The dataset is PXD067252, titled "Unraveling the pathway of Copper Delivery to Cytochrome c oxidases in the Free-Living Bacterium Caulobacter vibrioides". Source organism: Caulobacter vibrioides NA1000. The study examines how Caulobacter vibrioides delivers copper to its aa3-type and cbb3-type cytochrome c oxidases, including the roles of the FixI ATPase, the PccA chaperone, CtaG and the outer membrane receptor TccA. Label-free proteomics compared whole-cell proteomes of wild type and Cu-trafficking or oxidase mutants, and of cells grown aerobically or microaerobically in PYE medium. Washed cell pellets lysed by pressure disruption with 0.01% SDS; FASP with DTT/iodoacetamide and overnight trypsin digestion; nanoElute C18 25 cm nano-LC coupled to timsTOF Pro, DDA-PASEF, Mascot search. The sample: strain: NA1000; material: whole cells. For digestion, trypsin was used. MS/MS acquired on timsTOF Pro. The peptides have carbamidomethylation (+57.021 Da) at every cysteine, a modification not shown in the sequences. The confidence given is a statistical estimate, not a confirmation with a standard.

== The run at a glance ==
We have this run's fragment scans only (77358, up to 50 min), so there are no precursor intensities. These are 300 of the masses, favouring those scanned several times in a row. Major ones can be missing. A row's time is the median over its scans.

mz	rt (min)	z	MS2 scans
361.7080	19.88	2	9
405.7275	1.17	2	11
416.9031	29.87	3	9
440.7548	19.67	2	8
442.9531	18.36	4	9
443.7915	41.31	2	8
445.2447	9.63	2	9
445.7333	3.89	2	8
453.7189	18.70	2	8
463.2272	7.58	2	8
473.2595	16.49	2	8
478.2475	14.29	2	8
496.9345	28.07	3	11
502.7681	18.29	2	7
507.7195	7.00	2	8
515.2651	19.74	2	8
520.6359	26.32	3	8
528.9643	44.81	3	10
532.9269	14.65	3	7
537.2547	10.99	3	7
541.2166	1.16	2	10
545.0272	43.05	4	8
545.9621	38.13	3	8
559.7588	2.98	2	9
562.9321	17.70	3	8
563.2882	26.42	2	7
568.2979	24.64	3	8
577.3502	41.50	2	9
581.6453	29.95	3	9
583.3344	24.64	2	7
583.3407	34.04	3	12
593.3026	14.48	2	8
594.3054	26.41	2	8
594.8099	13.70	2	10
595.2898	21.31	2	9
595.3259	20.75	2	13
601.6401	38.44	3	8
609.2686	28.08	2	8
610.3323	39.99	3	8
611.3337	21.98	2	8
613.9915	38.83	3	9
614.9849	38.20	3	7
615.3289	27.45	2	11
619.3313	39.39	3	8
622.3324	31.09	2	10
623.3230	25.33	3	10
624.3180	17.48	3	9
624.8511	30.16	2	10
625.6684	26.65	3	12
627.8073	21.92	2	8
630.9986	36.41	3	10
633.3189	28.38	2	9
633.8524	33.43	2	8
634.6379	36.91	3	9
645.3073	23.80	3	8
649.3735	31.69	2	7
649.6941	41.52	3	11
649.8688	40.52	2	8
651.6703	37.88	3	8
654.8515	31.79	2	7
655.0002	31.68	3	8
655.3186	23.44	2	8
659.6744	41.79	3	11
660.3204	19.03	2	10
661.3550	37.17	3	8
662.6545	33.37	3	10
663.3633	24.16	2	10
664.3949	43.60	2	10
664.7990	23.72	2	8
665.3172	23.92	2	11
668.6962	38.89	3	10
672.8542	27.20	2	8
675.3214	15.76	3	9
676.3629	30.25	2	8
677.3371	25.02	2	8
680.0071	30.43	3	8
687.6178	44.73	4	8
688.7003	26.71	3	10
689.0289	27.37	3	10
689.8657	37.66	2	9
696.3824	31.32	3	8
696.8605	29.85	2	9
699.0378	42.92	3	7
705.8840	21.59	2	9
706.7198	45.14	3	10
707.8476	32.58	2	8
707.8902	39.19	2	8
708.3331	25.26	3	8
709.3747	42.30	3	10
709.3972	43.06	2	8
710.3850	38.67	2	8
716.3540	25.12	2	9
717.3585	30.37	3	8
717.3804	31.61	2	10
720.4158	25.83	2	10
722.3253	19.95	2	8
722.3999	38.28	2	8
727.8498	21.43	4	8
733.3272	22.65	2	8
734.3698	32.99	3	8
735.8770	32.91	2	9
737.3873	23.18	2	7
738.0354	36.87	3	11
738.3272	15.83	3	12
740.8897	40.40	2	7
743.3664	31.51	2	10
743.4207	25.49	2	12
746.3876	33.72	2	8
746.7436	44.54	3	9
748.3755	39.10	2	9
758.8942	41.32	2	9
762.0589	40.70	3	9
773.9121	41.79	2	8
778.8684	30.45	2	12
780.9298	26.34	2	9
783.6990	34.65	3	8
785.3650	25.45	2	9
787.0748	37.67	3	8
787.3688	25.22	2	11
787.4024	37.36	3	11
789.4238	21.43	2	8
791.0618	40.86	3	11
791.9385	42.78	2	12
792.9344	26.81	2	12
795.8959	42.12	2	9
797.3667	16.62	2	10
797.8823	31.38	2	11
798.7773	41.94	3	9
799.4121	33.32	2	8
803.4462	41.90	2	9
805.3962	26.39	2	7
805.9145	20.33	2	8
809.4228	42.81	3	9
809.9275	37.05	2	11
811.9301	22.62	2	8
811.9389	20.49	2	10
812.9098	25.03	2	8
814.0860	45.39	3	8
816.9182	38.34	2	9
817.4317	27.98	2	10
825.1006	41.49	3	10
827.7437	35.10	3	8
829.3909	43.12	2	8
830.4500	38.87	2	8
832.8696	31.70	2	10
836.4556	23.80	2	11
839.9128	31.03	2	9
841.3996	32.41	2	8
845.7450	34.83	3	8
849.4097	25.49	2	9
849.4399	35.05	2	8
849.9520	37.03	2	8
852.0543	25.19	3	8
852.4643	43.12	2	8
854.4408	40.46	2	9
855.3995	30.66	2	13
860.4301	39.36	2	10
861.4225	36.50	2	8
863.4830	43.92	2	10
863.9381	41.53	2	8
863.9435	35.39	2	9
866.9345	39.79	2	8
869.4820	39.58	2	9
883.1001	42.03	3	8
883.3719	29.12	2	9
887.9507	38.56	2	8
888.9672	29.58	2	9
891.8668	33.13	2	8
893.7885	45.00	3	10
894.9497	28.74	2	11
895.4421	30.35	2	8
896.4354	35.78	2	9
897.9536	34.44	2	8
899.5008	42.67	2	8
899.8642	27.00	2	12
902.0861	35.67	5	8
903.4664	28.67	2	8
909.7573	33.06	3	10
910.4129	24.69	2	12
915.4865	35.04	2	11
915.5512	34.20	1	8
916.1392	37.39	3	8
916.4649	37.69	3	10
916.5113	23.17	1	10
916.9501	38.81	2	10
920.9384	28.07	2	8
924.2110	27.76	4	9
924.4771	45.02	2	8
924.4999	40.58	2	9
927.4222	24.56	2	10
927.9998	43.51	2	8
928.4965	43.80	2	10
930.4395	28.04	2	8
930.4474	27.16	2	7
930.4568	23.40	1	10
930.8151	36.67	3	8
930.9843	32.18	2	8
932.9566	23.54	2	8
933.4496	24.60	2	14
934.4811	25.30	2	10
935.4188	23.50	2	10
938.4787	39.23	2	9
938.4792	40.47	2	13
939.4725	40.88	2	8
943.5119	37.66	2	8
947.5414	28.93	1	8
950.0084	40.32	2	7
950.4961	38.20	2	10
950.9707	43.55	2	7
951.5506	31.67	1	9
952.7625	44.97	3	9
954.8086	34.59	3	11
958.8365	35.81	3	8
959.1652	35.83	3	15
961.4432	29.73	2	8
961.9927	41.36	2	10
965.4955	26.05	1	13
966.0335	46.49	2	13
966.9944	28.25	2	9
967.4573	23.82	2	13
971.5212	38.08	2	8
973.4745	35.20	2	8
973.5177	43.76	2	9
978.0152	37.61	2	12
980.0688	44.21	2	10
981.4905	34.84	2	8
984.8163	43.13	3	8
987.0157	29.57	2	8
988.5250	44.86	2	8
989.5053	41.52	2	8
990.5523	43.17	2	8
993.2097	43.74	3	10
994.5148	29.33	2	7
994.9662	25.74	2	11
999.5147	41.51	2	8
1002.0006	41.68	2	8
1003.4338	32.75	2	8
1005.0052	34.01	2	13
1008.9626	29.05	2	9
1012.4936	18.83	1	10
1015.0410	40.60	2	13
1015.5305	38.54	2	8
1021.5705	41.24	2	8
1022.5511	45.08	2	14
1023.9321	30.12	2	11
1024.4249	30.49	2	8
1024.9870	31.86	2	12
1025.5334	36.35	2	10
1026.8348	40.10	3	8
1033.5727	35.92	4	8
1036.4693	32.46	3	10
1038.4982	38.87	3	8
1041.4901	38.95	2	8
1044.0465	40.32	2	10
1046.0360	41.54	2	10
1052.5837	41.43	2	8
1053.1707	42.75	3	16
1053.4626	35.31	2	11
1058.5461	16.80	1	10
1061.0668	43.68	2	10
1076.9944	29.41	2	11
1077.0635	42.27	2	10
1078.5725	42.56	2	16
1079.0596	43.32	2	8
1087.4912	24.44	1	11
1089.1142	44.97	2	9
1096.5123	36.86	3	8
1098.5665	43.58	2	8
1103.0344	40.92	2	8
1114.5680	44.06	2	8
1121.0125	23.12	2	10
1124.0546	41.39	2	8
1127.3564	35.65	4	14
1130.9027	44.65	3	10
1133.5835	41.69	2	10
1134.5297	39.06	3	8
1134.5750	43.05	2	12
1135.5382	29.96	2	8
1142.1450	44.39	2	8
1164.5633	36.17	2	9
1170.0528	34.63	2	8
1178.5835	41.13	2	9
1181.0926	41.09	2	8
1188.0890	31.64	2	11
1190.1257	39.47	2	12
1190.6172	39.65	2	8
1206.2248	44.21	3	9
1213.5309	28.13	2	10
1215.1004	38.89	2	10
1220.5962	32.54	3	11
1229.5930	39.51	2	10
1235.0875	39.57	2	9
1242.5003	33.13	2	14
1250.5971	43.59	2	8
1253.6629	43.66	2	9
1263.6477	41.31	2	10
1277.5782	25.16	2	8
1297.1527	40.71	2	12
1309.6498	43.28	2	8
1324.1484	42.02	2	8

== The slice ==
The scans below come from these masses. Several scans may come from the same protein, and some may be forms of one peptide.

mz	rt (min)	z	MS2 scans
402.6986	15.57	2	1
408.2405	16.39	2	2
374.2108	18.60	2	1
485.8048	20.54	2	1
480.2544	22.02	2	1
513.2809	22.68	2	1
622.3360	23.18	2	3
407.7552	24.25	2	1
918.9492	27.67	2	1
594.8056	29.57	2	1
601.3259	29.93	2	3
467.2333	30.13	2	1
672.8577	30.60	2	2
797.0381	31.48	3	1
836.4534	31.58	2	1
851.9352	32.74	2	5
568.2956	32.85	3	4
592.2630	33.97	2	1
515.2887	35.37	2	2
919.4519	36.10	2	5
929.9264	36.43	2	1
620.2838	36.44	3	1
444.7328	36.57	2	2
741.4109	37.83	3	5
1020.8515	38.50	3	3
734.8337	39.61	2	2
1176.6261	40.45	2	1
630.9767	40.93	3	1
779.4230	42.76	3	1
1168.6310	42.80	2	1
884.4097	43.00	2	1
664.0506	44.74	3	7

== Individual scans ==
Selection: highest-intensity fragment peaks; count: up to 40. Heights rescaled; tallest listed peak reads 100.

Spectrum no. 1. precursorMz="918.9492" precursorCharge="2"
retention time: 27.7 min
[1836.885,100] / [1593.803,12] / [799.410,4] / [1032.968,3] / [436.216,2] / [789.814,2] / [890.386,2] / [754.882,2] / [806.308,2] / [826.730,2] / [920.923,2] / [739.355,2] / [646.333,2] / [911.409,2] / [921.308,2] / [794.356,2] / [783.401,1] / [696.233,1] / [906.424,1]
First choice: unassigned

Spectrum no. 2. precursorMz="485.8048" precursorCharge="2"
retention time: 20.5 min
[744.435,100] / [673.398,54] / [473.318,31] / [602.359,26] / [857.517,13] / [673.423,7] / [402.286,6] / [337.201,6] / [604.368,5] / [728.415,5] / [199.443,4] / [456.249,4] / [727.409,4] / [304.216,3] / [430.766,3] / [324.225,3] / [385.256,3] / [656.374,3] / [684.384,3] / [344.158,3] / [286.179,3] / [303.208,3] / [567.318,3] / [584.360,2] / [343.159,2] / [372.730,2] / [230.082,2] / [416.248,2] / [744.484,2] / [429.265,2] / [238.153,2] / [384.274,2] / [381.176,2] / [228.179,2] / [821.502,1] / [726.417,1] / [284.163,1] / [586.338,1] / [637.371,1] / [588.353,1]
First choice: LLAAEAVKR
How sure: very high
Alternative assignments: none in contention
Source protein: Parvulin-like PPIase (CCNA_03163, A0A0H3CAX1)
Ions assigned: 303.208 is y2 | 402.286 is y3 | 473.318 is y4 | 602.359 is y5 | 673.398 is y6 | 337.201 is y6^2+ | 744.435 is y7 | 857.517 is y8 | 429.265 is y8^2+ | 385.256 is y3-NH3 | 656.374 is y6-NH3 | 726.417 is y7-H2O | 727.409 is y7-NH3 | 343.159 is internal AAEA

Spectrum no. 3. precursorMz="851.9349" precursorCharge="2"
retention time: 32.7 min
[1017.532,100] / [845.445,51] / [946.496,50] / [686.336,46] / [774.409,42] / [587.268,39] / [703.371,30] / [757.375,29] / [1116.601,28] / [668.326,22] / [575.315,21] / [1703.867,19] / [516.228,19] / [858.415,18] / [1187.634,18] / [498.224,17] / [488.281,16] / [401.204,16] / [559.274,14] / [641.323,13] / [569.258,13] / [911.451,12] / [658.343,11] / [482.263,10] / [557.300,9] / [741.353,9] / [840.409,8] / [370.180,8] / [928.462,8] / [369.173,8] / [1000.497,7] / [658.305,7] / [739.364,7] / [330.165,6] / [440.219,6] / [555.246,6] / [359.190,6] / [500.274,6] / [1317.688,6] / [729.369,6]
First choice: GESLEAVATAAQSNVQK
How sure: very high
Alternative assignments: none in contention
Source protein: Parvulin-like PPIase (CCNA_01971, A0A0H3C975)
Ions assigned: 488.281 is y4 | 575.315 is y5 | 703.371 is y6 | 774.409 is y7 | 845.445 is y8 | 946.496 is y9 | 1017.532 is y10 | 1116.601 is y11 | 1187.634 is y12 | 516.228 is b5 | 587.268 is b6 | 686.336 is b7 | 757.375 is b8 | 858.415 is b9 | 1000.497 is b11 | 557.300 is y5-H2O | 369.173 is b4-H2O | 498.224 is b5-H2O | 569.258 is b6-H2O | 668.326 is b7-H2O | 739.364 is b8-H2O | 840.409 is b9-H2O | 911.451 is b10-H2O | 559.274 is a6 | 658.343 is a7 | 330.165 is internal ESL | 401.204 is internal SLEA

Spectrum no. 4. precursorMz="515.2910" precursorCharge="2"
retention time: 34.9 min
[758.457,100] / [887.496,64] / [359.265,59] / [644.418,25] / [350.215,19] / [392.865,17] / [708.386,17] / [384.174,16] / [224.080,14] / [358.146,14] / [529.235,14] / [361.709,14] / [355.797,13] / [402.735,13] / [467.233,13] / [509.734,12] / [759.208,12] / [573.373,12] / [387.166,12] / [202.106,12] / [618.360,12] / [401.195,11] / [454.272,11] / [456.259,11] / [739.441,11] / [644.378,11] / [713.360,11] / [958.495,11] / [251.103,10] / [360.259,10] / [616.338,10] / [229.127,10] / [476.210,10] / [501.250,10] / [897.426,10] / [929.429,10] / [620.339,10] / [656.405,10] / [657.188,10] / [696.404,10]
First choice: AAEGGWVLVK
How sure: moderate
Alternative assignments: none in contention
Source protein: Parvulin-like PPIase (CCNA_03163, A0A0H3CAX1), if the peptide is right
Ions assigned: 359.265 is y3 | 644.418 is y5 | 758.457 is y7 | 887.496 is y8 | 456.259 is internal GWVL

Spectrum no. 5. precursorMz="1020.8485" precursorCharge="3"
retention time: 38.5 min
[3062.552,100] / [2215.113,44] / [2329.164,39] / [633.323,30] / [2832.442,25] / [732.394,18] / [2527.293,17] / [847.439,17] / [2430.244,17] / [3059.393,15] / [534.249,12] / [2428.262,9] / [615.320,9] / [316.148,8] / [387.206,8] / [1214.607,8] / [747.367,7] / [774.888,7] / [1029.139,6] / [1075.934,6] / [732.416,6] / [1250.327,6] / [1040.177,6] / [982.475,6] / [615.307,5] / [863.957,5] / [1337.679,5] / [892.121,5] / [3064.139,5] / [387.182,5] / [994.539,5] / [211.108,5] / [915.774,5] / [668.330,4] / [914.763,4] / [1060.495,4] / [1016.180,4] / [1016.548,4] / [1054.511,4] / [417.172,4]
First choice: EVSAFVVNPSTVQRPNPPTDAQLTAFM[+15.9949]K
How sure: high
Alternative assignments: none in contention
Source protein: Parvulin-like PPIase (CCNA_01971, A0A0H3C975)
Ions assigned: 668.330 is y12^2+ | 2215.113 is y20 | 2329.164 is y21 | 2428.262 is y22 | 1214.607 is y22^2+ | 2527.293 is y23 | 1337.679 is y24^2+ | 2832.442 is y26 | 316.148 is b3 | 387.182 is b4 | 534.249 is b5 | 633.323 is b6 | 732.394 is b7 | 211.108 is b2-H2O | 615.320 is b6-H2O | 2430.244 is b23-H2O

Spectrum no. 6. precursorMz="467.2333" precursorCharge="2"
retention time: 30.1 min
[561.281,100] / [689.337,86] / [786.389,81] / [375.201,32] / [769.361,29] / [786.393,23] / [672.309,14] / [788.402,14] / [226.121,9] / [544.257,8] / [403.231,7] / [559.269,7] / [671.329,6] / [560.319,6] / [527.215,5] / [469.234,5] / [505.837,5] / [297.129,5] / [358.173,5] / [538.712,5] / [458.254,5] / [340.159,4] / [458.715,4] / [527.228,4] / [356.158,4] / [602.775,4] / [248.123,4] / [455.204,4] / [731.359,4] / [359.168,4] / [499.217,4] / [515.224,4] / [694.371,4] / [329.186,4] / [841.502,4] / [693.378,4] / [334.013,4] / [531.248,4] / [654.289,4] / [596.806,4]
First choice: FPQWAER
How sure: very high
Alternative assignments: none in contention
Source protein: 7-cyano-7-deazaguanine synthase (queC, B8H3X3)
Ions assigned: 375.201 is y3 | 561.281 is y4 | 689.337 is y5 | 786.389 is y6 | 559.269 is b4 | 358.173 is y3-NH3 | 544.257 is y4-NH3 | 671.329 is y5-H2O | 672.309 is y5-NH3 | 769.361 is y6-NH3 | 356.158 is b3-NH3 | 226.121 is internal PQ | 515.224 is internal QWAE

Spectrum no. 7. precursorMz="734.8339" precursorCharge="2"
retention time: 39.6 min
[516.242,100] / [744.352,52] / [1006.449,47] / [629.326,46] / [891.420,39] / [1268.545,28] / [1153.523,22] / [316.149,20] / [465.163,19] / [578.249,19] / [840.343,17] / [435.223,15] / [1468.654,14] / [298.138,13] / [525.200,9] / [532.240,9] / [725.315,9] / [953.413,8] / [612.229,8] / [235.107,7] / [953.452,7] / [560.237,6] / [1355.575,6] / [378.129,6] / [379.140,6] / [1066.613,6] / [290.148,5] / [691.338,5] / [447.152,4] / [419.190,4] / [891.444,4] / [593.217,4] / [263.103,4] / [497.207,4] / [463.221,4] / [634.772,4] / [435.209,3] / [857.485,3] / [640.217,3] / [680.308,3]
First choice: LSDFDFDLPEDR
How sure: very high
Alternative assignments: none in contention
Source protein: S-adenosylmethionine:tRNA ribosyltransferase-isomerase (queA, B8GVF3)
Ions assigned: 290.148 is y2 | 419.190 is y3 | 516.242 is y4 | 629.326 is y5 | 744.352 is y6 | 891.420 is y7 | 1006.449 is y8 | 1153.523 is y9 | 1268.545 is y10 | 634.772 is y10^2+ | 1355.575 is y11 | 316.149 is b3 | 463.221 is b4 | 578.249 is b5 | 725.315 is b6 | 840.343 is b7 | 298.138 is b3-H2O | 560.237 is b5-H2O | 435.223 is a4 | 1468.654 is prec | 235.107 is internal DF-CO | 263.103 is internal DF | 378.129 is internal DFD | 465.163 is internal SDFD | 525.200 is internal DFDF

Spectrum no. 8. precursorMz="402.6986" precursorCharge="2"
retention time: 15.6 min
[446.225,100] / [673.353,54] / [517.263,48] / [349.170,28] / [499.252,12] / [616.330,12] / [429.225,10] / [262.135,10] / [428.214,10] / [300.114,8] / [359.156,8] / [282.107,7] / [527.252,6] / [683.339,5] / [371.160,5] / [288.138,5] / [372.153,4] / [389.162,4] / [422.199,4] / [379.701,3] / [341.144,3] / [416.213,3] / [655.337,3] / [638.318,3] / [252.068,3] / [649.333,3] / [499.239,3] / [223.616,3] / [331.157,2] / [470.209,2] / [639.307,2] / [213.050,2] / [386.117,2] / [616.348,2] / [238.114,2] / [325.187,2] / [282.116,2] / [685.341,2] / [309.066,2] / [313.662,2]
First choice: MGVAPSDK
How sure: very high
Alternative assignments: none in contention
Source protein: Parvulin-like PPIase (CCNA_01971, A0A0H3C975)
Ions assigned: 349.170 is y3 | 446.225 is y4 | 223.616 is y4^2+ | 517.263 is y5 | 616.330 is y6 | 673.353 is y7 | 288.138 is b3 | 331.157 is y3-H2O | 428.214 is y4-H2O | 499.252 is y5-H2O | 655.337 is y7-H2O | 325.187 is internal GVAP

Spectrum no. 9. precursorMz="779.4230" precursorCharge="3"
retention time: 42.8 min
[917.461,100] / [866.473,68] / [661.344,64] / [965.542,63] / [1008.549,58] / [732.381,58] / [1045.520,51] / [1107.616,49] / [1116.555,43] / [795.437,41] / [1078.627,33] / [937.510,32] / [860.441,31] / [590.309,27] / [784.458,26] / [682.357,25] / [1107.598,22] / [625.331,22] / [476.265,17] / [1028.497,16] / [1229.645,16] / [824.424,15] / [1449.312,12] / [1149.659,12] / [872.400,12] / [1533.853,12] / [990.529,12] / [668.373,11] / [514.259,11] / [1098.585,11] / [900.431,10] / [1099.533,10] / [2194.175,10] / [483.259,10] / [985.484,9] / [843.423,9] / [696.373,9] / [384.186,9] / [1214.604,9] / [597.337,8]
First choice: AAPTANVAQIAVLAQGQAANGLMR
How sure: very high
Alternative assignments: none in contention
Source protein: Parvulin-like PPIase (CCNA_01971, A0A0H3C975)
Ions assigned: 476.265 is y4 | 590.309 is y5 | 661.344 is y6 | 732.381 is y7 | 860.441 is y8 | 917.461 is y9 | 1045.520 is y10 | 1116.555 is y11 | 1229.645 is y12 | 2194.175 is y22 | 625.331 is b7 | 696.373 is b8 | 824.424 is b9 | 937.510 is b10 | 1008.549 is b11 | 1107.616 is b12 | 900.431 is y9-NH3 | 1028.497 is y10-NH3 | 1099.533 is y11-NH3 | 990.529 is b11-H2O | 597.337 is a7 | 668.373 is a8 | 384.186 is internal PTAN | 483.259 is internal PTANV
Likely co-fragmented peptide: VSADEDAIALVGVDQAPDAGLLAK, 3+, precursor 780.08. Ions: 784.458 is y8 | 872.400 is b9 | 985.484 is b10 | 1098.585 is y11

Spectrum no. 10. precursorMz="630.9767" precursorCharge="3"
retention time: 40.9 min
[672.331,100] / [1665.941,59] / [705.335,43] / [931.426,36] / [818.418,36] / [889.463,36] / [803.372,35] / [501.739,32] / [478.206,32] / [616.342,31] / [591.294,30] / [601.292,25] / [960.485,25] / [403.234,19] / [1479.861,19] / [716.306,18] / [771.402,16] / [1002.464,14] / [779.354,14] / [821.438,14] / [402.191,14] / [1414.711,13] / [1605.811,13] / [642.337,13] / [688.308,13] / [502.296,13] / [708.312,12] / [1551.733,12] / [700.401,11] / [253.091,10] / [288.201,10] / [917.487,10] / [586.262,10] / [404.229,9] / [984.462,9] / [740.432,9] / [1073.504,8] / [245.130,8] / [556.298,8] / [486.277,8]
First choice: RDTLDAMQAALNLGMDR
How sure: very high
Alternative assignments: none in contention
Source protein: 7-cyano-7-deazaguanine synthase (queC, B8H3X3)
Ions assigned: 478.206 is y4 | 591.294 is y5 | 705.335 is y6 | 818.418 is y7 | 889.463 is y8 | 960.485 is y9 | 601.292 is b5 | 672.331 is b6 | 803.372 is b7 | 402.191 is b7^2+ | 931.426 is b8 | 1002.464 is b9 | 501.739 is b9^2+ | 1073.504 is b10 | 688.308 is y6-NH3 | 984.462 is b9-H2O
Likely co-fragmented peptide: DHYGLTQLVLHPETPGFNVVER, 4+, precursor 631.07. Ions: 253.091 is b2 | 502.296 is y4 | 586.262 is b5 | 616.342 is y5 | 917.487 is y8

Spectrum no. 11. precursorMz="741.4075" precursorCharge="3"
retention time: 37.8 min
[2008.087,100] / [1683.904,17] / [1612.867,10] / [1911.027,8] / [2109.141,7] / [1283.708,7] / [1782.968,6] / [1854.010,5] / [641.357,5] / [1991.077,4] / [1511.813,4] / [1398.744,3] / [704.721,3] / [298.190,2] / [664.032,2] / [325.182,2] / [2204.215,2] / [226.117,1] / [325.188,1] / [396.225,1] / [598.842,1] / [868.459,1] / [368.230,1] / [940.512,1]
First choice: ITPGAVATLDSVRPQIEAEVR
How sure: high
Alternative assignments: none in contention
Source protein: Parvulin-like PPIase (CCNA_01971, A0A0H3C975)
Ions assigned: 598.842 is y10^2+ | 1283.708 is y11 | 1398.744 is y12 | 1511.813 is y13 | 1612.867 is y14 | 1683.904 is y15 | 1782.968 is y16 | 1854.010 is y17 | 1911.027 is y18 | 2008.087 is y19 | 2109.141 is y20 | 641.357 is b13^2+ | 1991.077 is y19-NH3 | 226.117 is internal PQ | 325.188 is internal PGAV | 396.225 is internal PGAVA

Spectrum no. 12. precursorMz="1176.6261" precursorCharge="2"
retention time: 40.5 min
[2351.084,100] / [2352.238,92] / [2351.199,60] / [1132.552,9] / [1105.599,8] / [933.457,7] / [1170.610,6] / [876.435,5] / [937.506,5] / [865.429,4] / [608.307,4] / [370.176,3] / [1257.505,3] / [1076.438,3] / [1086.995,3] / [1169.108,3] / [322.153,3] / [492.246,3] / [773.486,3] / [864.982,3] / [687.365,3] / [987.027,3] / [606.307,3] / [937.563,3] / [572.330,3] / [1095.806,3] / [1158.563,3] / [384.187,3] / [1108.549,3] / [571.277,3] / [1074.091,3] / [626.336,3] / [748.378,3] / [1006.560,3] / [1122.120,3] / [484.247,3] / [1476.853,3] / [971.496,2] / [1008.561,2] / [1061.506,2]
Compared with scan 9, the neutral mass is about 15.99 Da heavier. Shared peaks include that scan's b10 and b11. Moved by the same mass: scan 9's y5 to 606.307, y7 to 748.378, y8 to 876.435, y9 to 933.457, y10 to 1061.506.
First choice: AAPTANVAQIAVLAQGQAANGLM[+15.9949]R
How sure: high
Alternative assignments: none in contention
Source protein: Parvulin-like PPIase (CCNA_01971, A0A0H3C975)
Ions assigned: 322.153 is y2 | 606.307 is y5 | 748.378 is y7 | 876.435 is y8 | 933.457 is y9 | 1061.506 is y10 | 1132.552 is y11 | 1105.599 is y22^2+ | 937.506 is b10 | 1008.561 is b11 | 608.307 is b7-NH3 | 2352.238 is prec

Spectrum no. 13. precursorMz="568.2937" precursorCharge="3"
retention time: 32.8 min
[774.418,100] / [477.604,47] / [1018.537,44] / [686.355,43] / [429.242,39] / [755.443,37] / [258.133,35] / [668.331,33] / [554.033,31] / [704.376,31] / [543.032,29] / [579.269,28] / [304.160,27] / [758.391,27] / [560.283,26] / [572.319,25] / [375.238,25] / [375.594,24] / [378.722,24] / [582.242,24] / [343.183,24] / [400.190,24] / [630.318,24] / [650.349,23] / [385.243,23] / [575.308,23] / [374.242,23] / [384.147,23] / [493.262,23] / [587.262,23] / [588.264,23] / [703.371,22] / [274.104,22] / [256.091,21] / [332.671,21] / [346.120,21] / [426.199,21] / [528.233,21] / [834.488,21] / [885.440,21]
The same neutral mass as scan 3, at another charge and at about the same time. Recurring here: scan 3's b6, y5, y6 and y7.
First choice: GESLEAVATAAQSNVQK
How sure: high
Alternative assignments: none in contention
Source protein: Parvulin-like PPIase (CCNA_01971, A0A0H3C975)
Ions assigned: 374.242 is y3 | 575.308 is y5 | 703.371 is y6 | 774.418 is y7 | 274.104 is b3 | 587.262 is b6 | 686.355 is y6-NH3 | 343.183 is y6-H2O^2+ | 256.091 is b3-H2O | 668.331 is b7-H2O

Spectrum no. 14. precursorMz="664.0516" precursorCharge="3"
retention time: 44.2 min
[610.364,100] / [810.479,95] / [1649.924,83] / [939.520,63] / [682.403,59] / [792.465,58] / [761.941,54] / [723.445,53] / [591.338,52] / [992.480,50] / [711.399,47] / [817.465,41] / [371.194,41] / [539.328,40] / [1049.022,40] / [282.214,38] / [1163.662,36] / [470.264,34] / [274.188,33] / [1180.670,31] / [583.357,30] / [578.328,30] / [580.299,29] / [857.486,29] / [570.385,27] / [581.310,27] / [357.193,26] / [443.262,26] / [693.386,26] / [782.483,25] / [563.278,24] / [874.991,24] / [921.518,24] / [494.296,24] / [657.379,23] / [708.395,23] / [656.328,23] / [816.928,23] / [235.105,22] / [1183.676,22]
First choice: QIVQELVLQESLAAALHK
How sure: very high
Alternative assignments: none in contention
Source protein: Parvulin-like PPIase (CCNA_01971, A0A0H3C975)
Ions assigned: 539.328 is y5 | 610.364 is y6 | 723.445 is y7 | 939.520 is y9 | 470.264 is y9^2+ | 1649.924 is y15 | 874.991 is y16^2+ | 711.399 is b6 | 810.479 is b7 | 921.518 is y9-H2O | 580.299 is b5-H2O | 693.386 is b6-H2O | 792.465 is b7-H2O

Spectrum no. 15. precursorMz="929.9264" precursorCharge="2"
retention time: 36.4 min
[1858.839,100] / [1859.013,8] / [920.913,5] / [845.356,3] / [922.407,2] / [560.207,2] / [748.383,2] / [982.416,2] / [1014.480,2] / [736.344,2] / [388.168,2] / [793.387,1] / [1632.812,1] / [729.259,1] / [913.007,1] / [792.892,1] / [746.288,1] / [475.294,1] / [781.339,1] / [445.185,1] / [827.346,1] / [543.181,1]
First choice: NCLGDWVHEASDGAISK
How sure: very high
Alternative assignments: none in contention
Source protein: SMc04008-like domain-containing protein (CCNA_01566, A0A0H3C8A5)
Ions assigned: 475.294 is y5 | 748.383 is y8 | 1014.480 is y10 | 736.344 is y14^2+ | 792.892 is y15^2+ | 388.168 is b3 | 445.185 is b4 | 560.207 is b5 | 746.288 is b6 | 845.356 is b7 | 982.416 is b8 | 543.181 is b5-NH3 | 729.259 is b6-NH3 | 827.346 is b7-H2O | 920.913 is prec-H2O^2+ | 1858.839 is prec | 793.387 is y15^2+ isotope

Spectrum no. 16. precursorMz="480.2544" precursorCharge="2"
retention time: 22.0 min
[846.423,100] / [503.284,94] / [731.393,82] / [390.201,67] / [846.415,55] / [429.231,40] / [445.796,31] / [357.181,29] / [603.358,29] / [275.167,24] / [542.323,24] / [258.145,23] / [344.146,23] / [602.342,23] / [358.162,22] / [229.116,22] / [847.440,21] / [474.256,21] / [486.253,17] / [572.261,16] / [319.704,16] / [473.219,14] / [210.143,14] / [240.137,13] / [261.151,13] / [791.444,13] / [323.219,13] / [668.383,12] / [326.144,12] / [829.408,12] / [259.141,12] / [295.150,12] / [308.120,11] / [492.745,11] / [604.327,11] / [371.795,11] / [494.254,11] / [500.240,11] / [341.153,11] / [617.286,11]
First choice: LDEVIDQK
How sure: very high
Alternative assignments: none in contention
Source protein: Parvulin-like PPIase (CCNA_03163, A0A0H3CAX1)
Ions assigned: 275.167 is y2 | 390.201 is y3 | 503.284 is y4 | 602.342 is y5 | 731.393 is y6 | 846.423 is y7 | 229.116 is b2 | 358.162 is b3 | 258.145 is y2-NH3 | 486.253 is y4-NH3 | 829.408 is y7-NH3 | 344.146 is internal DEV

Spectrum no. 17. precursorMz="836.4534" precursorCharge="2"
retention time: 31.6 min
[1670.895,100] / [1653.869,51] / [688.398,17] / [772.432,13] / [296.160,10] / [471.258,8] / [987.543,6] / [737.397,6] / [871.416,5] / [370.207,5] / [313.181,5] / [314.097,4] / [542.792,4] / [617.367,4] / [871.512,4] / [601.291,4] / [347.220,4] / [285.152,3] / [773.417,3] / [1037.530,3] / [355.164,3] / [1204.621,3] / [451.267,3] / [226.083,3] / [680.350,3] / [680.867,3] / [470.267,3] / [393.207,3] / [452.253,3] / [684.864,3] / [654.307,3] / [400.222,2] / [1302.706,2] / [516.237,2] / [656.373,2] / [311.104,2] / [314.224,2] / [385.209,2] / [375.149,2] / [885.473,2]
First choice: QAIGVDTDALAKAEAAK
How sure: high
Alternative assignments: none in contention
Source protein: Parvulin-like PPIase (CCNA_01971, A0A0H3C975)
Ions assigned: 617.367 is y6 | 688.398 is y7 | 987.543 is y10 | 1302.706 is y13 | 680.350 is y14^2+ | 772.432 is y16^2+ | 313.181 is b3 | 370.207 is b4 | 871.416 is b9 | 400.222 is y4-H2O | 471.258 is y5-H2O | 296.160 is b3-NH3 | 451.267 is b5-H2O | 452.253 is b5-NH3 | 1037.530 is b11-H2O | 385.209 is internal IGVD

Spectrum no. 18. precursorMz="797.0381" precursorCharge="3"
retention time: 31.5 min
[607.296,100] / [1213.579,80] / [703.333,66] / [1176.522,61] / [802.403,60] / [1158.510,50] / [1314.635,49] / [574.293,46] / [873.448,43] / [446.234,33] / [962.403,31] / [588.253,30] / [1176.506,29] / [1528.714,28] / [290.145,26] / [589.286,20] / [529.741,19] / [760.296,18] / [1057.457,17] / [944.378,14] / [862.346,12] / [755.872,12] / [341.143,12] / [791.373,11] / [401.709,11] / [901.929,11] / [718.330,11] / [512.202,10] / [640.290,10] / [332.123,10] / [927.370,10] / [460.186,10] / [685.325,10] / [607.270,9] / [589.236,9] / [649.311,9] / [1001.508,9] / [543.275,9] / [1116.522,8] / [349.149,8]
First choice: AMEQQN[+0.9840]GTTLTPDQAVEQGVDR
How sure: high
Alternative assignments: AMEQQ[+0.9840]NGTTLTPDQAVEQGVDR, very low
Source protein: Parvulin-like PPIase (CCNA_01971, A0A0H3C975)
Ions assigned (best match): 290.145 is y2 | 446.234 is y4 | 574.293 is y5 | 703.333 is y6 | 802.403 is y7 | 401.709 is y7^2+ | 873.448 is y8 | 1001.508 is y9 | 1116.522 is y10 | 1213.579 is y11 | 607.296 is y11^2+ | 1314.635 is y12 | 332.123 is b3 | 460.186 is b4 | 588.253 is b5 | 760.296 is b7 | 962.403 is b9 | 1176.522 is b11 | 685.325 is y6-H2O | 649.311 is y12-NH3^2+ | 755.872 is y14-H2O^2+ | 944.378 is b9-H2O | 1057.457 is b10-H2O | 1158.510 is b11-H2O | 791.373 is prec-NH3^3+ | 341.143 is internal PDQ | 640.290 is internal PDQAVE

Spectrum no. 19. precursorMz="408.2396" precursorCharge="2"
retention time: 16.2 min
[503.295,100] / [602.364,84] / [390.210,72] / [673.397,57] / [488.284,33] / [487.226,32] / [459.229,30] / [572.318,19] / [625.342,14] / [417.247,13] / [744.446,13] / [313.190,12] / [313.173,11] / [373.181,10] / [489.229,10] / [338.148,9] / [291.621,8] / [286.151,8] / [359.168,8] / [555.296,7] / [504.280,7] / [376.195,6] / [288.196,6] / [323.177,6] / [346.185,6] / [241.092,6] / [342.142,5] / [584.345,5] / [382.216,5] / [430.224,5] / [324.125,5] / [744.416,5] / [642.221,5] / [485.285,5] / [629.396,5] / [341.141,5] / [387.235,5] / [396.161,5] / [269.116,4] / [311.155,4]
First choice: AAAVISQR
How sure: very high
Alternative assignments: none in contention
Source protein: Parvulin-like PPIase (CCNA_01971, A0A0H3C975)
Ions assigned: 390.210 is y3 | 503.295 is y4 | 602.364 is y5 | 673.397 is y6 | 744.446 is y7 | 313.190 is b4 | 286.151 is y2-NH3 | 373.181 is y3-NH3 | 485.285 is y4-H2O | 584.345 is y5-H2O
Likely co-fragmented peptide: SRDQIHAEIR, 3+, precursor 408.89. Ions: 359.168 is b3 | 417.247 is y3 | 487.226 is b4 | 488.284 is y4 | 625.342 is y5

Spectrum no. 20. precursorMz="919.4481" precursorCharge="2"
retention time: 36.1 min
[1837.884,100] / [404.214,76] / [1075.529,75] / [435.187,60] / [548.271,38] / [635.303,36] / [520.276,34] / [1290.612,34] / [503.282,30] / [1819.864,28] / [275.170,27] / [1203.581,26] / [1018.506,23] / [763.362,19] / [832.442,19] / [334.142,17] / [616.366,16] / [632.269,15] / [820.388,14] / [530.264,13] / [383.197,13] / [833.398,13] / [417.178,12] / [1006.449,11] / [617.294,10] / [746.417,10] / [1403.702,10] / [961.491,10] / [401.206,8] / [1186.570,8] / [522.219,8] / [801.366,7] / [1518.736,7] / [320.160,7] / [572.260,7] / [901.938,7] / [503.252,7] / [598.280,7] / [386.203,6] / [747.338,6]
First choice: TAFDLSQGGESELVEAGK
How sure: very high
Alternative assignments: none in contention
Source protein: Parvulin-like PPIase (CCNA_01971, A0A0H3C975)
Ions assigned: 275.170 is y3 | 404.214 is y4 | 503.282 is y5 | 616.366 is y6 | 832.442 is y8 | 961.491 is y9 | 1018.506 is y10 | 1075.529 is y11 | 1203.581 is y12 | 1290.612 is y13 | 1403.702 is y14 | 1518.736 is y15 | 833.398 is y16^2+ | 320.160 is b3 | 435.187 is b4 | 548.271 is b5 | 635.303 is b6 | 763.362 is b7 | 820.388 is b8 | 1006.449 is b10 | 386.203 is y4-H2O | 417.178 is b4-H2O | 530.264 is b5-H2O | 617.294 is b6-H2O | 520.276 is a5 | 1837.884 is prec | 334.142 is internal AFD

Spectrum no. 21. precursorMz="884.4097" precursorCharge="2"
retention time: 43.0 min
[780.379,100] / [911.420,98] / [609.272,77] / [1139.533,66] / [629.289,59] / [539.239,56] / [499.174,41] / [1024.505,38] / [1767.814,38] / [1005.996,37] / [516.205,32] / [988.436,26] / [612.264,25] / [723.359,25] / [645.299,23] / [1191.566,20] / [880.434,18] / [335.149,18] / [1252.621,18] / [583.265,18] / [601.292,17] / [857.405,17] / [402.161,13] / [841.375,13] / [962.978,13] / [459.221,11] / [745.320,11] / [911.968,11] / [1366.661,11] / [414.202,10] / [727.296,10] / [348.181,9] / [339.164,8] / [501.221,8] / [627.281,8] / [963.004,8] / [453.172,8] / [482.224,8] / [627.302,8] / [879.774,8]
First choice: SDAQNIDLMGLAGFCR
How sure: very high
Alternative assignments: none in contention
Source protein: SMc04008-like domain-containing protein (CCNA_01566, A0A0H3C8A5)
Ions assigned: 335.149 is y2 | 482.224 is y3 | 539.239 is y4 | 723.359 is y6 | 780.379 is y7 | 911.420 is y8 | 1024.505 is y9 | 1139.533 is y10 | 1252.621 is y11 | 1366.661 is y12 | 402.161 is b4 | 516.205 is b5 | 629.289 is b6 | 857.405 is b8 | 988.436 is b9 | 499.174 is b5-NH3 | 612.264 is b6-NH3 | 727.296 is b7-NH3 | 601.292 is a6 | 1767.814 is prec

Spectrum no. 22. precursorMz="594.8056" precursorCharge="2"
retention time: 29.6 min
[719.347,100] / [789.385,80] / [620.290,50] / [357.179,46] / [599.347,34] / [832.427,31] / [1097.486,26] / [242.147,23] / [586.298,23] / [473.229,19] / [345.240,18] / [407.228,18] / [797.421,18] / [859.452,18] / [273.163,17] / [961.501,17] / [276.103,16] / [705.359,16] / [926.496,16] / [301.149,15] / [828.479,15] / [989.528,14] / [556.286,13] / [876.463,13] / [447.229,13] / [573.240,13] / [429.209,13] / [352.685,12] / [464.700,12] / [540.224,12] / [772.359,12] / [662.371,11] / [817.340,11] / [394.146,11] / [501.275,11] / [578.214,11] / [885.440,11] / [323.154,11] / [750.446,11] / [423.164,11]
First choice: IDQIVANMER
How sure: high
Alternative assignments: none in contention
Source protein: L,D-transpeptidase LdtD (ldtD, A0A0H3C6Z6)
Ions assigned: 620.290 is y5 | 719.347 is y6 | 832.427 is y7 | 357.179 is b3 | 885.440 is b8 | 586.298 is prec-NH3^2+

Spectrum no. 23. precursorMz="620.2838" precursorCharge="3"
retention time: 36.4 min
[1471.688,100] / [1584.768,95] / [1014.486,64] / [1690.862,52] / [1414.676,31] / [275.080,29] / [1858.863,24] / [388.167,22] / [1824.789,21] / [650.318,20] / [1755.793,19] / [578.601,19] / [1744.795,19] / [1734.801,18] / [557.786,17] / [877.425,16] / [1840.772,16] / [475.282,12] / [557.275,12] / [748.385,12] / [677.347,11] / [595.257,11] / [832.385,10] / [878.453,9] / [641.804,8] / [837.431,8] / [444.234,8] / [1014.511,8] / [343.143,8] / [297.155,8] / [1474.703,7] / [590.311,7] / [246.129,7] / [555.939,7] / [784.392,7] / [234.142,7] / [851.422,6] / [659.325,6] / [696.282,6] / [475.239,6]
Same neutral mass as scan 15, at another charge and at about the same time. Recurring here: that scan's b3, y5, y8 and y10.
First choice: NCLGDWVHEASDGAISK
How sure: very high
Alternative assignments: none in contention
Source protein: SMc04008-like domain-containing protein (CCNA_01566, A0A0H3C8A5)
Ions assigned: 234.142 is y2 | 475.282 is y5 | 590.311 is y6 | 677.347 is y7 | 748.385 is y8 | 877.425 is y9 | 1014.486 is y10 | 557.275 is y11^2+ | 650.318 is y12^2+ | 1414.676 is y13 | 1471.688 is y14 | 1584.768 is y15 | 1744.795 is y16 | 275.080 is b2 | 388.167 is b3 | 659.325 is y7-H2O | 641.804 is y12-NH3^2+

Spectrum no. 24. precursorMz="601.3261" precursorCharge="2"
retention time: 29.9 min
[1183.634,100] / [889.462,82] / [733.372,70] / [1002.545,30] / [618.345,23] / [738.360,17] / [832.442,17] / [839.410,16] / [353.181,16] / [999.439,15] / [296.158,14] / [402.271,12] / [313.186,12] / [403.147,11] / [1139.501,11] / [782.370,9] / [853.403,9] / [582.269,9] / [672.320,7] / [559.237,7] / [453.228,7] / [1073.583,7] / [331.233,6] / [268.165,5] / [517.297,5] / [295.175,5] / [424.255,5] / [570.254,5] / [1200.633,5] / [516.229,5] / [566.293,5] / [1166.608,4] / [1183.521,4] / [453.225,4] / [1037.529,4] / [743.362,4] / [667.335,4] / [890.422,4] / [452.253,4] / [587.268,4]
Against scan 17, this peptide measures about 470.25 Da lighter. The peaks in common include that scan's b3. Shifted by that mass: that scan's y10 to 517.297 (y5 here), y13 to 832.442 (y8 here).
First choice: QAIGVDTDALAK
How sure: very high
Alternative assignments: none in contention
Source protein: Parvulin-like PPIase (CCNA_01971, A0A0H3C975)
Ions assigned: 331.233 is y3 | 402.271 is y4 | 517.297 is y5 | 618.345 is y6 | 733.372 is y7 | 832.442 is y8 | 889.462 is y9 | 1002.545 is y10 | 1073.583 is y11 | 313.186 is b3 | 295.175 is b3-H2O | 296.158 is b3-NH3 | 353.181 is b4-NH3 | 452.253 is b5-NH3 | 566.293 is b6-H2O | 667.335 is b7-H2O | 782.370 is b8-H2O | 853.403 is b9-H2O | 1037.529 is b11-H2O | 403.147 is internal DTDA
Likely co-fragmented peptide: TTCTGVEMFR, 2+, precursor 601.27. Ions: 453.228 is y3 | 582.269 is y4 | 738.360 is y6 | 839.410 is y7 | 999.439 is y8

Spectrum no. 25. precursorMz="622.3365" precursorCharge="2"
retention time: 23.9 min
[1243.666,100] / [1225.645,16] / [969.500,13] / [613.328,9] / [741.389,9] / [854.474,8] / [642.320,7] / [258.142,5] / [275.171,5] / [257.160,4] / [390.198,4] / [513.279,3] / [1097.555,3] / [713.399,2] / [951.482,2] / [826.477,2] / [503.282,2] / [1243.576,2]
Relative to scan 16, this peptide measures about 284.16 Da heavier. The peaks in common include that scan's y2, y3 and y4. Moved by the same mass: scan 16's b2 to 513.279 (b4 here), b3 to 642.320 (b5 here).
First choice: QRLDEVIDQK
How sure: very high
Alternative assignments: none in contention
Source protein: Parvulin-like PPIase (CCNA_03163, A0A0H3CAX1)
Ions assigned: 275.171 is y2 | 390.198 is y3 | 503.282 is y4 | 513.279 is b4 | 642.320 is b5 | 741.389 is b6 | 854.474 is b7 | 969.500 is b8 | 1097.555 is b9 | 257.160 is y2-H2O | 258.142 is y2-NH3 | 951.482 is b8-H2O | 826.477 is a7 | 613.328 is prec-H2O^2+ | 1243.666 is prec

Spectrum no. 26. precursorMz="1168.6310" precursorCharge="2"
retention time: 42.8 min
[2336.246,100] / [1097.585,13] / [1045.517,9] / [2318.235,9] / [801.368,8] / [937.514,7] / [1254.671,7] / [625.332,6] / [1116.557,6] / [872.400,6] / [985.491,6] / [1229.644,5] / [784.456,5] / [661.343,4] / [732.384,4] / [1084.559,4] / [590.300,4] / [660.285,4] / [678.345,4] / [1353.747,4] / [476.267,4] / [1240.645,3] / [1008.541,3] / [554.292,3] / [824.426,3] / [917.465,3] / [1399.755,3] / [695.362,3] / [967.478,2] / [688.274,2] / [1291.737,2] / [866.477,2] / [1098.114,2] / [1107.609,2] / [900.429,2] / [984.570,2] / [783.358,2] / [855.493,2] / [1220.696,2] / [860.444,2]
The same neutral mass as scan 9, in a different charge state and at about the same time. Shared peaks include that scan's y5, y6, y7, y8, y9, y10, y11 and y12.
First choice: AAPTANVAQIAVLAQGQAANGLMR
How sure: very high
Alternative assignments: none in contention
Source protein: Parvulin-like PPIase (CCNA_01971, A0A0H3C975)
Ions assigned: 476.267 is y4 | 590.300 is y5 | 661.343 is y6 | 732.384 is y7 | 860.444 is y8 | 917.465 is y9 | 1045.517 is y10 | 1116.557 is y11 | 1229.644 is y12 | 1399.755 is y14 | 1097.585 is y22^2+ | 625.332 is b7 | 824.426 is b9 | 937.514 is b10 | 1008.541 is b11 | 1107.609 is b12 | 1220.696 is b13 | 1291.737 is b14 | 900.429 is y9-NH3 | 678.345 is b8-H2O | 2336.246 is prec | 554.292 is internal PTANVA
Likely co-fragmented peptide: VSADEDAIALVGVDQAPDAGLLAK, 2+, precursor 1169.61. Ions: 688.274 is b7 | 784.456 is y8 | 801.368 is b8 | 855.493 is y9 | 872.400 is b9 | 1240.645 is b13 | 1254.671 is y13

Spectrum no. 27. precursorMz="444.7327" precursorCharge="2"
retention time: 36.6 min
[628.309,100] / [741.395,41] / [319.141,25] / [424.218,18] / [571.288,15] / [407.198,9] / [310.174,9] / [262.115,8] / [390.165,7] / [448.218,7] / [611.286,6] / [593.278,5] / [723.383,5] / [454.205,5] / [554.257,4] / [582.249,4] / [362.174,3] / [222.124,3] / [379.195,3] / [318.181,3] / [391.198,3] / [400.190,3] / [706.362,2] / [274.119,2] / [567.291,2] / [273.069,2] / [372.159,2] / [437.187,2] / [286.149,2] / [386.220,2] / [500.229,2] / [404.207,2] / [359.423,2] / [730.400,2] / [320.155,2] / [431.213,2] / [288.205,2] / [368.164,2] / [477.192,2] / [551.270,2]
First choice: no reliable match

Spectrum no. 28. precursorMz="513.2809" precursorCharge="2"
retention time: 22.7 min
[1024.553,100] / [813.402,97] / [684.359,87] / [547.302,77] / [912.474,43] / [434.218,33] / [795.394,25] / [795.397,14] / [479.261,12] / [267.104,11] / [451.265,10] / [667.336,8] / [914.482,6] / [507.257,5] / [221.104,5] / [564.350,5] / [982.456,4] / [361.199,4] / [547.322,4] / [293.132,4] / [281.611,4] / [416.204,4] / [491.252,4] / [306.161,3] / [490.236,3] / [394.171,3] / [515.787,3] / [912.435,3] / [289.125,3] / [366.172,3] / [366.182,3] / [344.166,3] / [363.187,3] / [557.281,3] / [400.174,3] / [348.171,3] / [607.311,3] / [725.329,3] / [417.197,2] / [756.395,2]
First choice: LVEHLQMR
How sure: very high
Alternative assignments: none in contention
Source protein: SMc04008-like domain-containing protein (CCNA_01566, A0A0H3C8A5)
Ions assigned: 306.161 is y2 | 434.218 is y3 | 547.302 is y4 | 684.359 is y5 | 813.402 is y6 | 912.474 is y7 | 479.261 is b4 | 416.204 is y3-H2O | 667.336 is y5-NH3 | 795.394 is y6-H2O | 451.265 is a4

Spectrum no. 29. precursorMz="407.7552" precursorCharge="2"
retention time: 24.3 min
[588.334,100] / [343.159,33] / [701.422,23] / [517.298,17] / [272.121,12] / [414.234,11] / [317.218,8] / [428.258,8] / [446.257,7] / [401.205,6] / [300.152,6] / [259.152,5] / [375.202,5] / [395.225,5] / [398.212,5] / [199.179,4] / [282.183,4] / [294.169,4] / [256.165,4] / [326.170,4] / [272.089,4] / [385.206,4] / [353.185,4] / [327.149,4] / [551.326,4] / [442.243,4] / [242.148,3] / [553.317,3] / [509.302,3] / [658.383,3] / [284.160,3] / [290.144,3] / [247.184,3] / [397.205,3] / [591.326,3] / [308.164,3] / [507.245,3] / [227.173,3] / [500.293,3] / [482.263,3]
Compared with scan 2, the neutral mass is about 156.10 Da lighter. Shifted by that mass, divided by the ion's charge: scan 2's y4 to 317.218 (y3 here), y5 to 446.257 (y4 here), y6 to 517.298 (y5 here), y6^2+ to 259.152 (y5^2+ here), y7 to 588.334 (y6 here).
First choice: LLAAEAVK
How sure: very high
Alternative assignments: none in contention
Source protein: Parvulin-like PPIase (CCNA_03163, A0A0H3CAX1)
Ions assigned: 317.218 is y3 | 446.257 is y4 | 517.298 is y5 | 259.152 is y5^2+ | 588.334 is y6 | 701.422 is y7 | 227.173 is b2 | 428.258 is y4-H2O | 551.326 is b6-H2O | 199.179 is a2 | 256.165 is internal LAA | 300.152 is internal EAV | 343.159 is internal AAEA | 385.206 is internal LAAE

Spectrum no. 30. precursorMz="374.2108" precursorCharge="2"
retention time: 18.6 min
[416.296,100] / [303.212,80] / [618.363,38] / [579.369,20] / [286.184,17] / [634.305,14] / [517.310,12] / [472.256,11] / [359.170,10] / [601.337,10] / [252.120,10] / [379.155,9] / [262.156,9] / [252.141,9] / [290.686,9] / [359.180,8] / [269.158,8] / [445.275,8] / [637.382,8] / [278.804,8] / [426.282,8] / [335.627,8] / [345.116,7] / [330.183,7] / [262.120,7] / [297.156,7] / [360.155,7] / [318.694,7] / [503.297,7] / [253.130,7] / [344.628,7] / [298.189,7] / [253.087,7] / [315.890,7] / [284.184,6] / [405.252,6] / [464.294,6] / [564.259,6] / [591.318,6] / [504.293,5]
First choice: not identified

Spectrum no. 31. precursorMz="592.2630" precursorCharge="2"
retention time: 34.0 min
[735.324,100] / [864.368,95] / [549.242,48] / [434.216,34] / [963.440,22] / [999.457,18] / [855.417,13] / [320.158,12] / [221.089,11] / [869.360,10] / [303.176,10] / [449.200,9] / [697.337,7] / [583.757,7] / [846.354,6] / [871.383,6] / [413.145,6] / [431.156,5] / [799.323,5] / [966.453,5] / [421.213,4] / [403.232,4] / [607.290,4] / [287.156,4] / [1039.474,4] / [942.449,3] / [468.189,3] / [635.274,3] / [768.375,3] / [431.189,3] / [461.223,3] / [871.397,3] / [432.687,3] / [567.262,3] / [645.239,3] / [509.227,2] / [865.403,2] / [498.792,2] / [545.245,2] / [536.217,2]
First choice: GYVEWDMAGR
How sure: very high
Alternative assignments: none in contention
Source protein: 7-cyano-7-deazaguanine synthase (queC, B8H3X3)
Ions assigned: 303.176 is y3 | 434.216 is y4 | 549.242 is y5 | 735.324 is y6 | 864.368 is y7 | 432.687 is y7^2+ | 963.440 is y8 | 221.089 is b2 | 320.158 is b3 | 449.200 is b4 | 635.274 is b5 | 846.354 is y7-H2O | 431.189 is b4-H2O | 583.757 is prec-NH3^2+ | 413.145 is internal EWD-H2O | 431.156 is internal EWD

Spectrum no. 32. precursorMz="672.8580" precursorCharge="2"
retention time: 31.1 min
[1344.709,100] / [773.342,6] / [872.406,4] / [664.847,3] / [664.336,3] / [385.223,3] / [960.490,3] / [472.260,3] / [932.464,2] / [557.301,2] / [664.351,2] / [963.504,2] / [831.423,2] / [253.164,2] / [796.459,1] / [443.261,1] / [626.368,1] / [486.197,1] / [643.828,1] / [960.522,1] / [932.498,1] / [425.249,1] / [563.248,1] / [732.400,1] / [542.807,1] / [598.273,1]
First choice: RIDQIVANMER
How sure: high
Alternative assignments: none in contention
Source protein: L,D-transpeptidase LdtD (ldtD, A0A0H3C6Z6)
Ions assigned: 960.490 is y8 | 385.223 is b3 | 626.368 is b5 | 796.459 is b7 | 253.164 is b2-NH3 | 664.336 is prec-NH3^2+ | 1344.709 is prec

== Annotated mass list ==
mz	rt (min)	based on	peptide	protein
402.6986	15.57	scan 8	MGVAPSDK	Parvulin-like PPIase (A0A0H3C975)
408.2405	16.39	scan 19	AAAVISQR	Parvulin-like PPIase (A0A0H3C975)
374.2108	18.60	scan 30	unlabelled	-
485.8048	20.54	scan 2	LLAAEAVKR	Parvulin-like PPIase (A0A0H3CAX1)
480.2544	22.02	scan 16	LDEVIDQK	Parvulin-like PPIase (A0A0H3CAX1)
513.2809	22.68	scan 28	LVEHLQMR	SMc04008-like domain-containing protein (A0A0H3C8A5)
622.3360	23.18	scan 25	QRLDEVIDQK	Parvulin-like PPIase (A0A0H3CAX1)
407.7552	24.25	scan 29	LLAAEAVK	Parvulin-like PPIase (A0A0H3CAX1)
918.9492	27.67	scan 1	unlabelled	-
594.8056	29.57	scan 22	IDQIVANMER	ldtD
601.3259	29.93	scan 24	QAIGVDTDALAK	Parvulin-like PPIase (A0A0H3C975)
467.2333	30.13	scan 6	FPQWAER	queC
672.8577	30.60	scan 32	RIDQIVANMER	ldtD
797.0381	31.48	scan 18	AMEQQN[+0.9840]GTTLTPDQAVEQGVDR (site uncertain)	Parvulin-like PPIase (A0A0H3C975)
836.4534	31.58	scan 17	QAIGVDTDALAKAEAAK	Parvulin-like PPIase (A0A0H3C975)
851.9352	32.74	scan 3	GESLEAVATAAQSNVQK	Parvulin-like PPIase (A0A0H3C975)
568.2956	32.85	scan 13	GESLEAVATAAQSNVQK	Parvulin-like PPIase (A0A0H3C975)
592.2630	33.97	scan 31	GYVEWDMAGR	queC
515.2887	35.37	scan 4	AAEGGWVLVK (uncertain)	Parvulin-like PPIase (A0A0H3CAX1), if the peptide is right
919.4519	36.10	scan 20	TAFDLSQGGESELVEAGK	Parvulin-like PPIase (A0A0H3C975)
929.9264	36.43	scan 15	NCLGDWVHEASDGAISK	SMc04008-like domain-containing protein (A0A0H3C8A5)
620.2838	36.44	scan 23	NCLGDWVHEASDGAISK	SMc04008-like domain-containing protein (A0A0H3C8A5)
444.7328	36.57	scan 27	unlabelled	-
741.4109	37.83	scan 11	ITPGAVATLDSVRPQIEAEVR	Parvulin-like PPIase (A0A0H3C975)
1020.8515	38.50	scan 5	EVSAFVVNPSTVQRPNPPTDAQLTAFM[+15.9949]K	Parvulin-like PPIase (A0A0H3C975)
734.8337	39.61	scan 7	LSDFDFDLPEDR	queA
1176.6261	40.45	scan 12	AAPTANVAQIAVLAQGQAANGLM[+15.9949]R	Parvulin-like PPIase (A0A0H3C975)
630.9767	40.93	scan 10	RDTLDAMQAALNLGMDR	queC
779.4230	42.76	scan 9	AAPTANVAQIAVLAQGQAANGLMR	Parvulin-like PPIase (A0A0H3C975)
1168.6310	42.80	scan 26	AAPTANVAQIAVLAQGQAANGLMR	Parvulin-like PPIase (A0A0H3C975)
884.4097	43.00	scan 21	SDAQNIDLMGLAGFCR	SMc04008-like domain-containing protein (A0A0H3C8A5)
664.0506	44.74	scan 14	QIVQELVLQESLAAALHK	Parvulin-like PPIase (A0A0H3C975)

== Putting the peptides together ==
- Scans 2, 16, 25 and 29: 4 peptides of Parvulin-like PPIase (CCNA_03163, A0A0H3CAX1). These scans cover residues 80-98 of its 323 residues. Scan 4 may belong here too.
- Scans 3, 5, 8, 9, 11, 12, 13, 14, 17, 18, 19, 20, 24 and 26: 11 peptides of Parvulin-like PPIase (CCNA_01971, A0A0H3C975). These scans cover residues 65-112, 198-225, 289-296, 360-380, 444-461, 514-530, 584-607 and 632-648 of its 654 residues.
- Scans 6, 10 and 31: 3 peptides of 7-cyano-7-deazaguanine synthase (queC, B8H3X3). These scans cover residues 62-68, 146-162 and 228-237 of its 242 residues.
- Scans 15, 21, 23 and 28: 3 peptides of SMc04008-like domain-containing protein (CCNA_01566, A0A0H3C8A5). These scans cover residues 17-57 of its 103 residues.
- Scans 22 and 32: 2 peptides of L,D-transpeptidase LdtD (ldtD, A0A0H3C6Z6). These scans cover residues 267-277 of its 502 residues.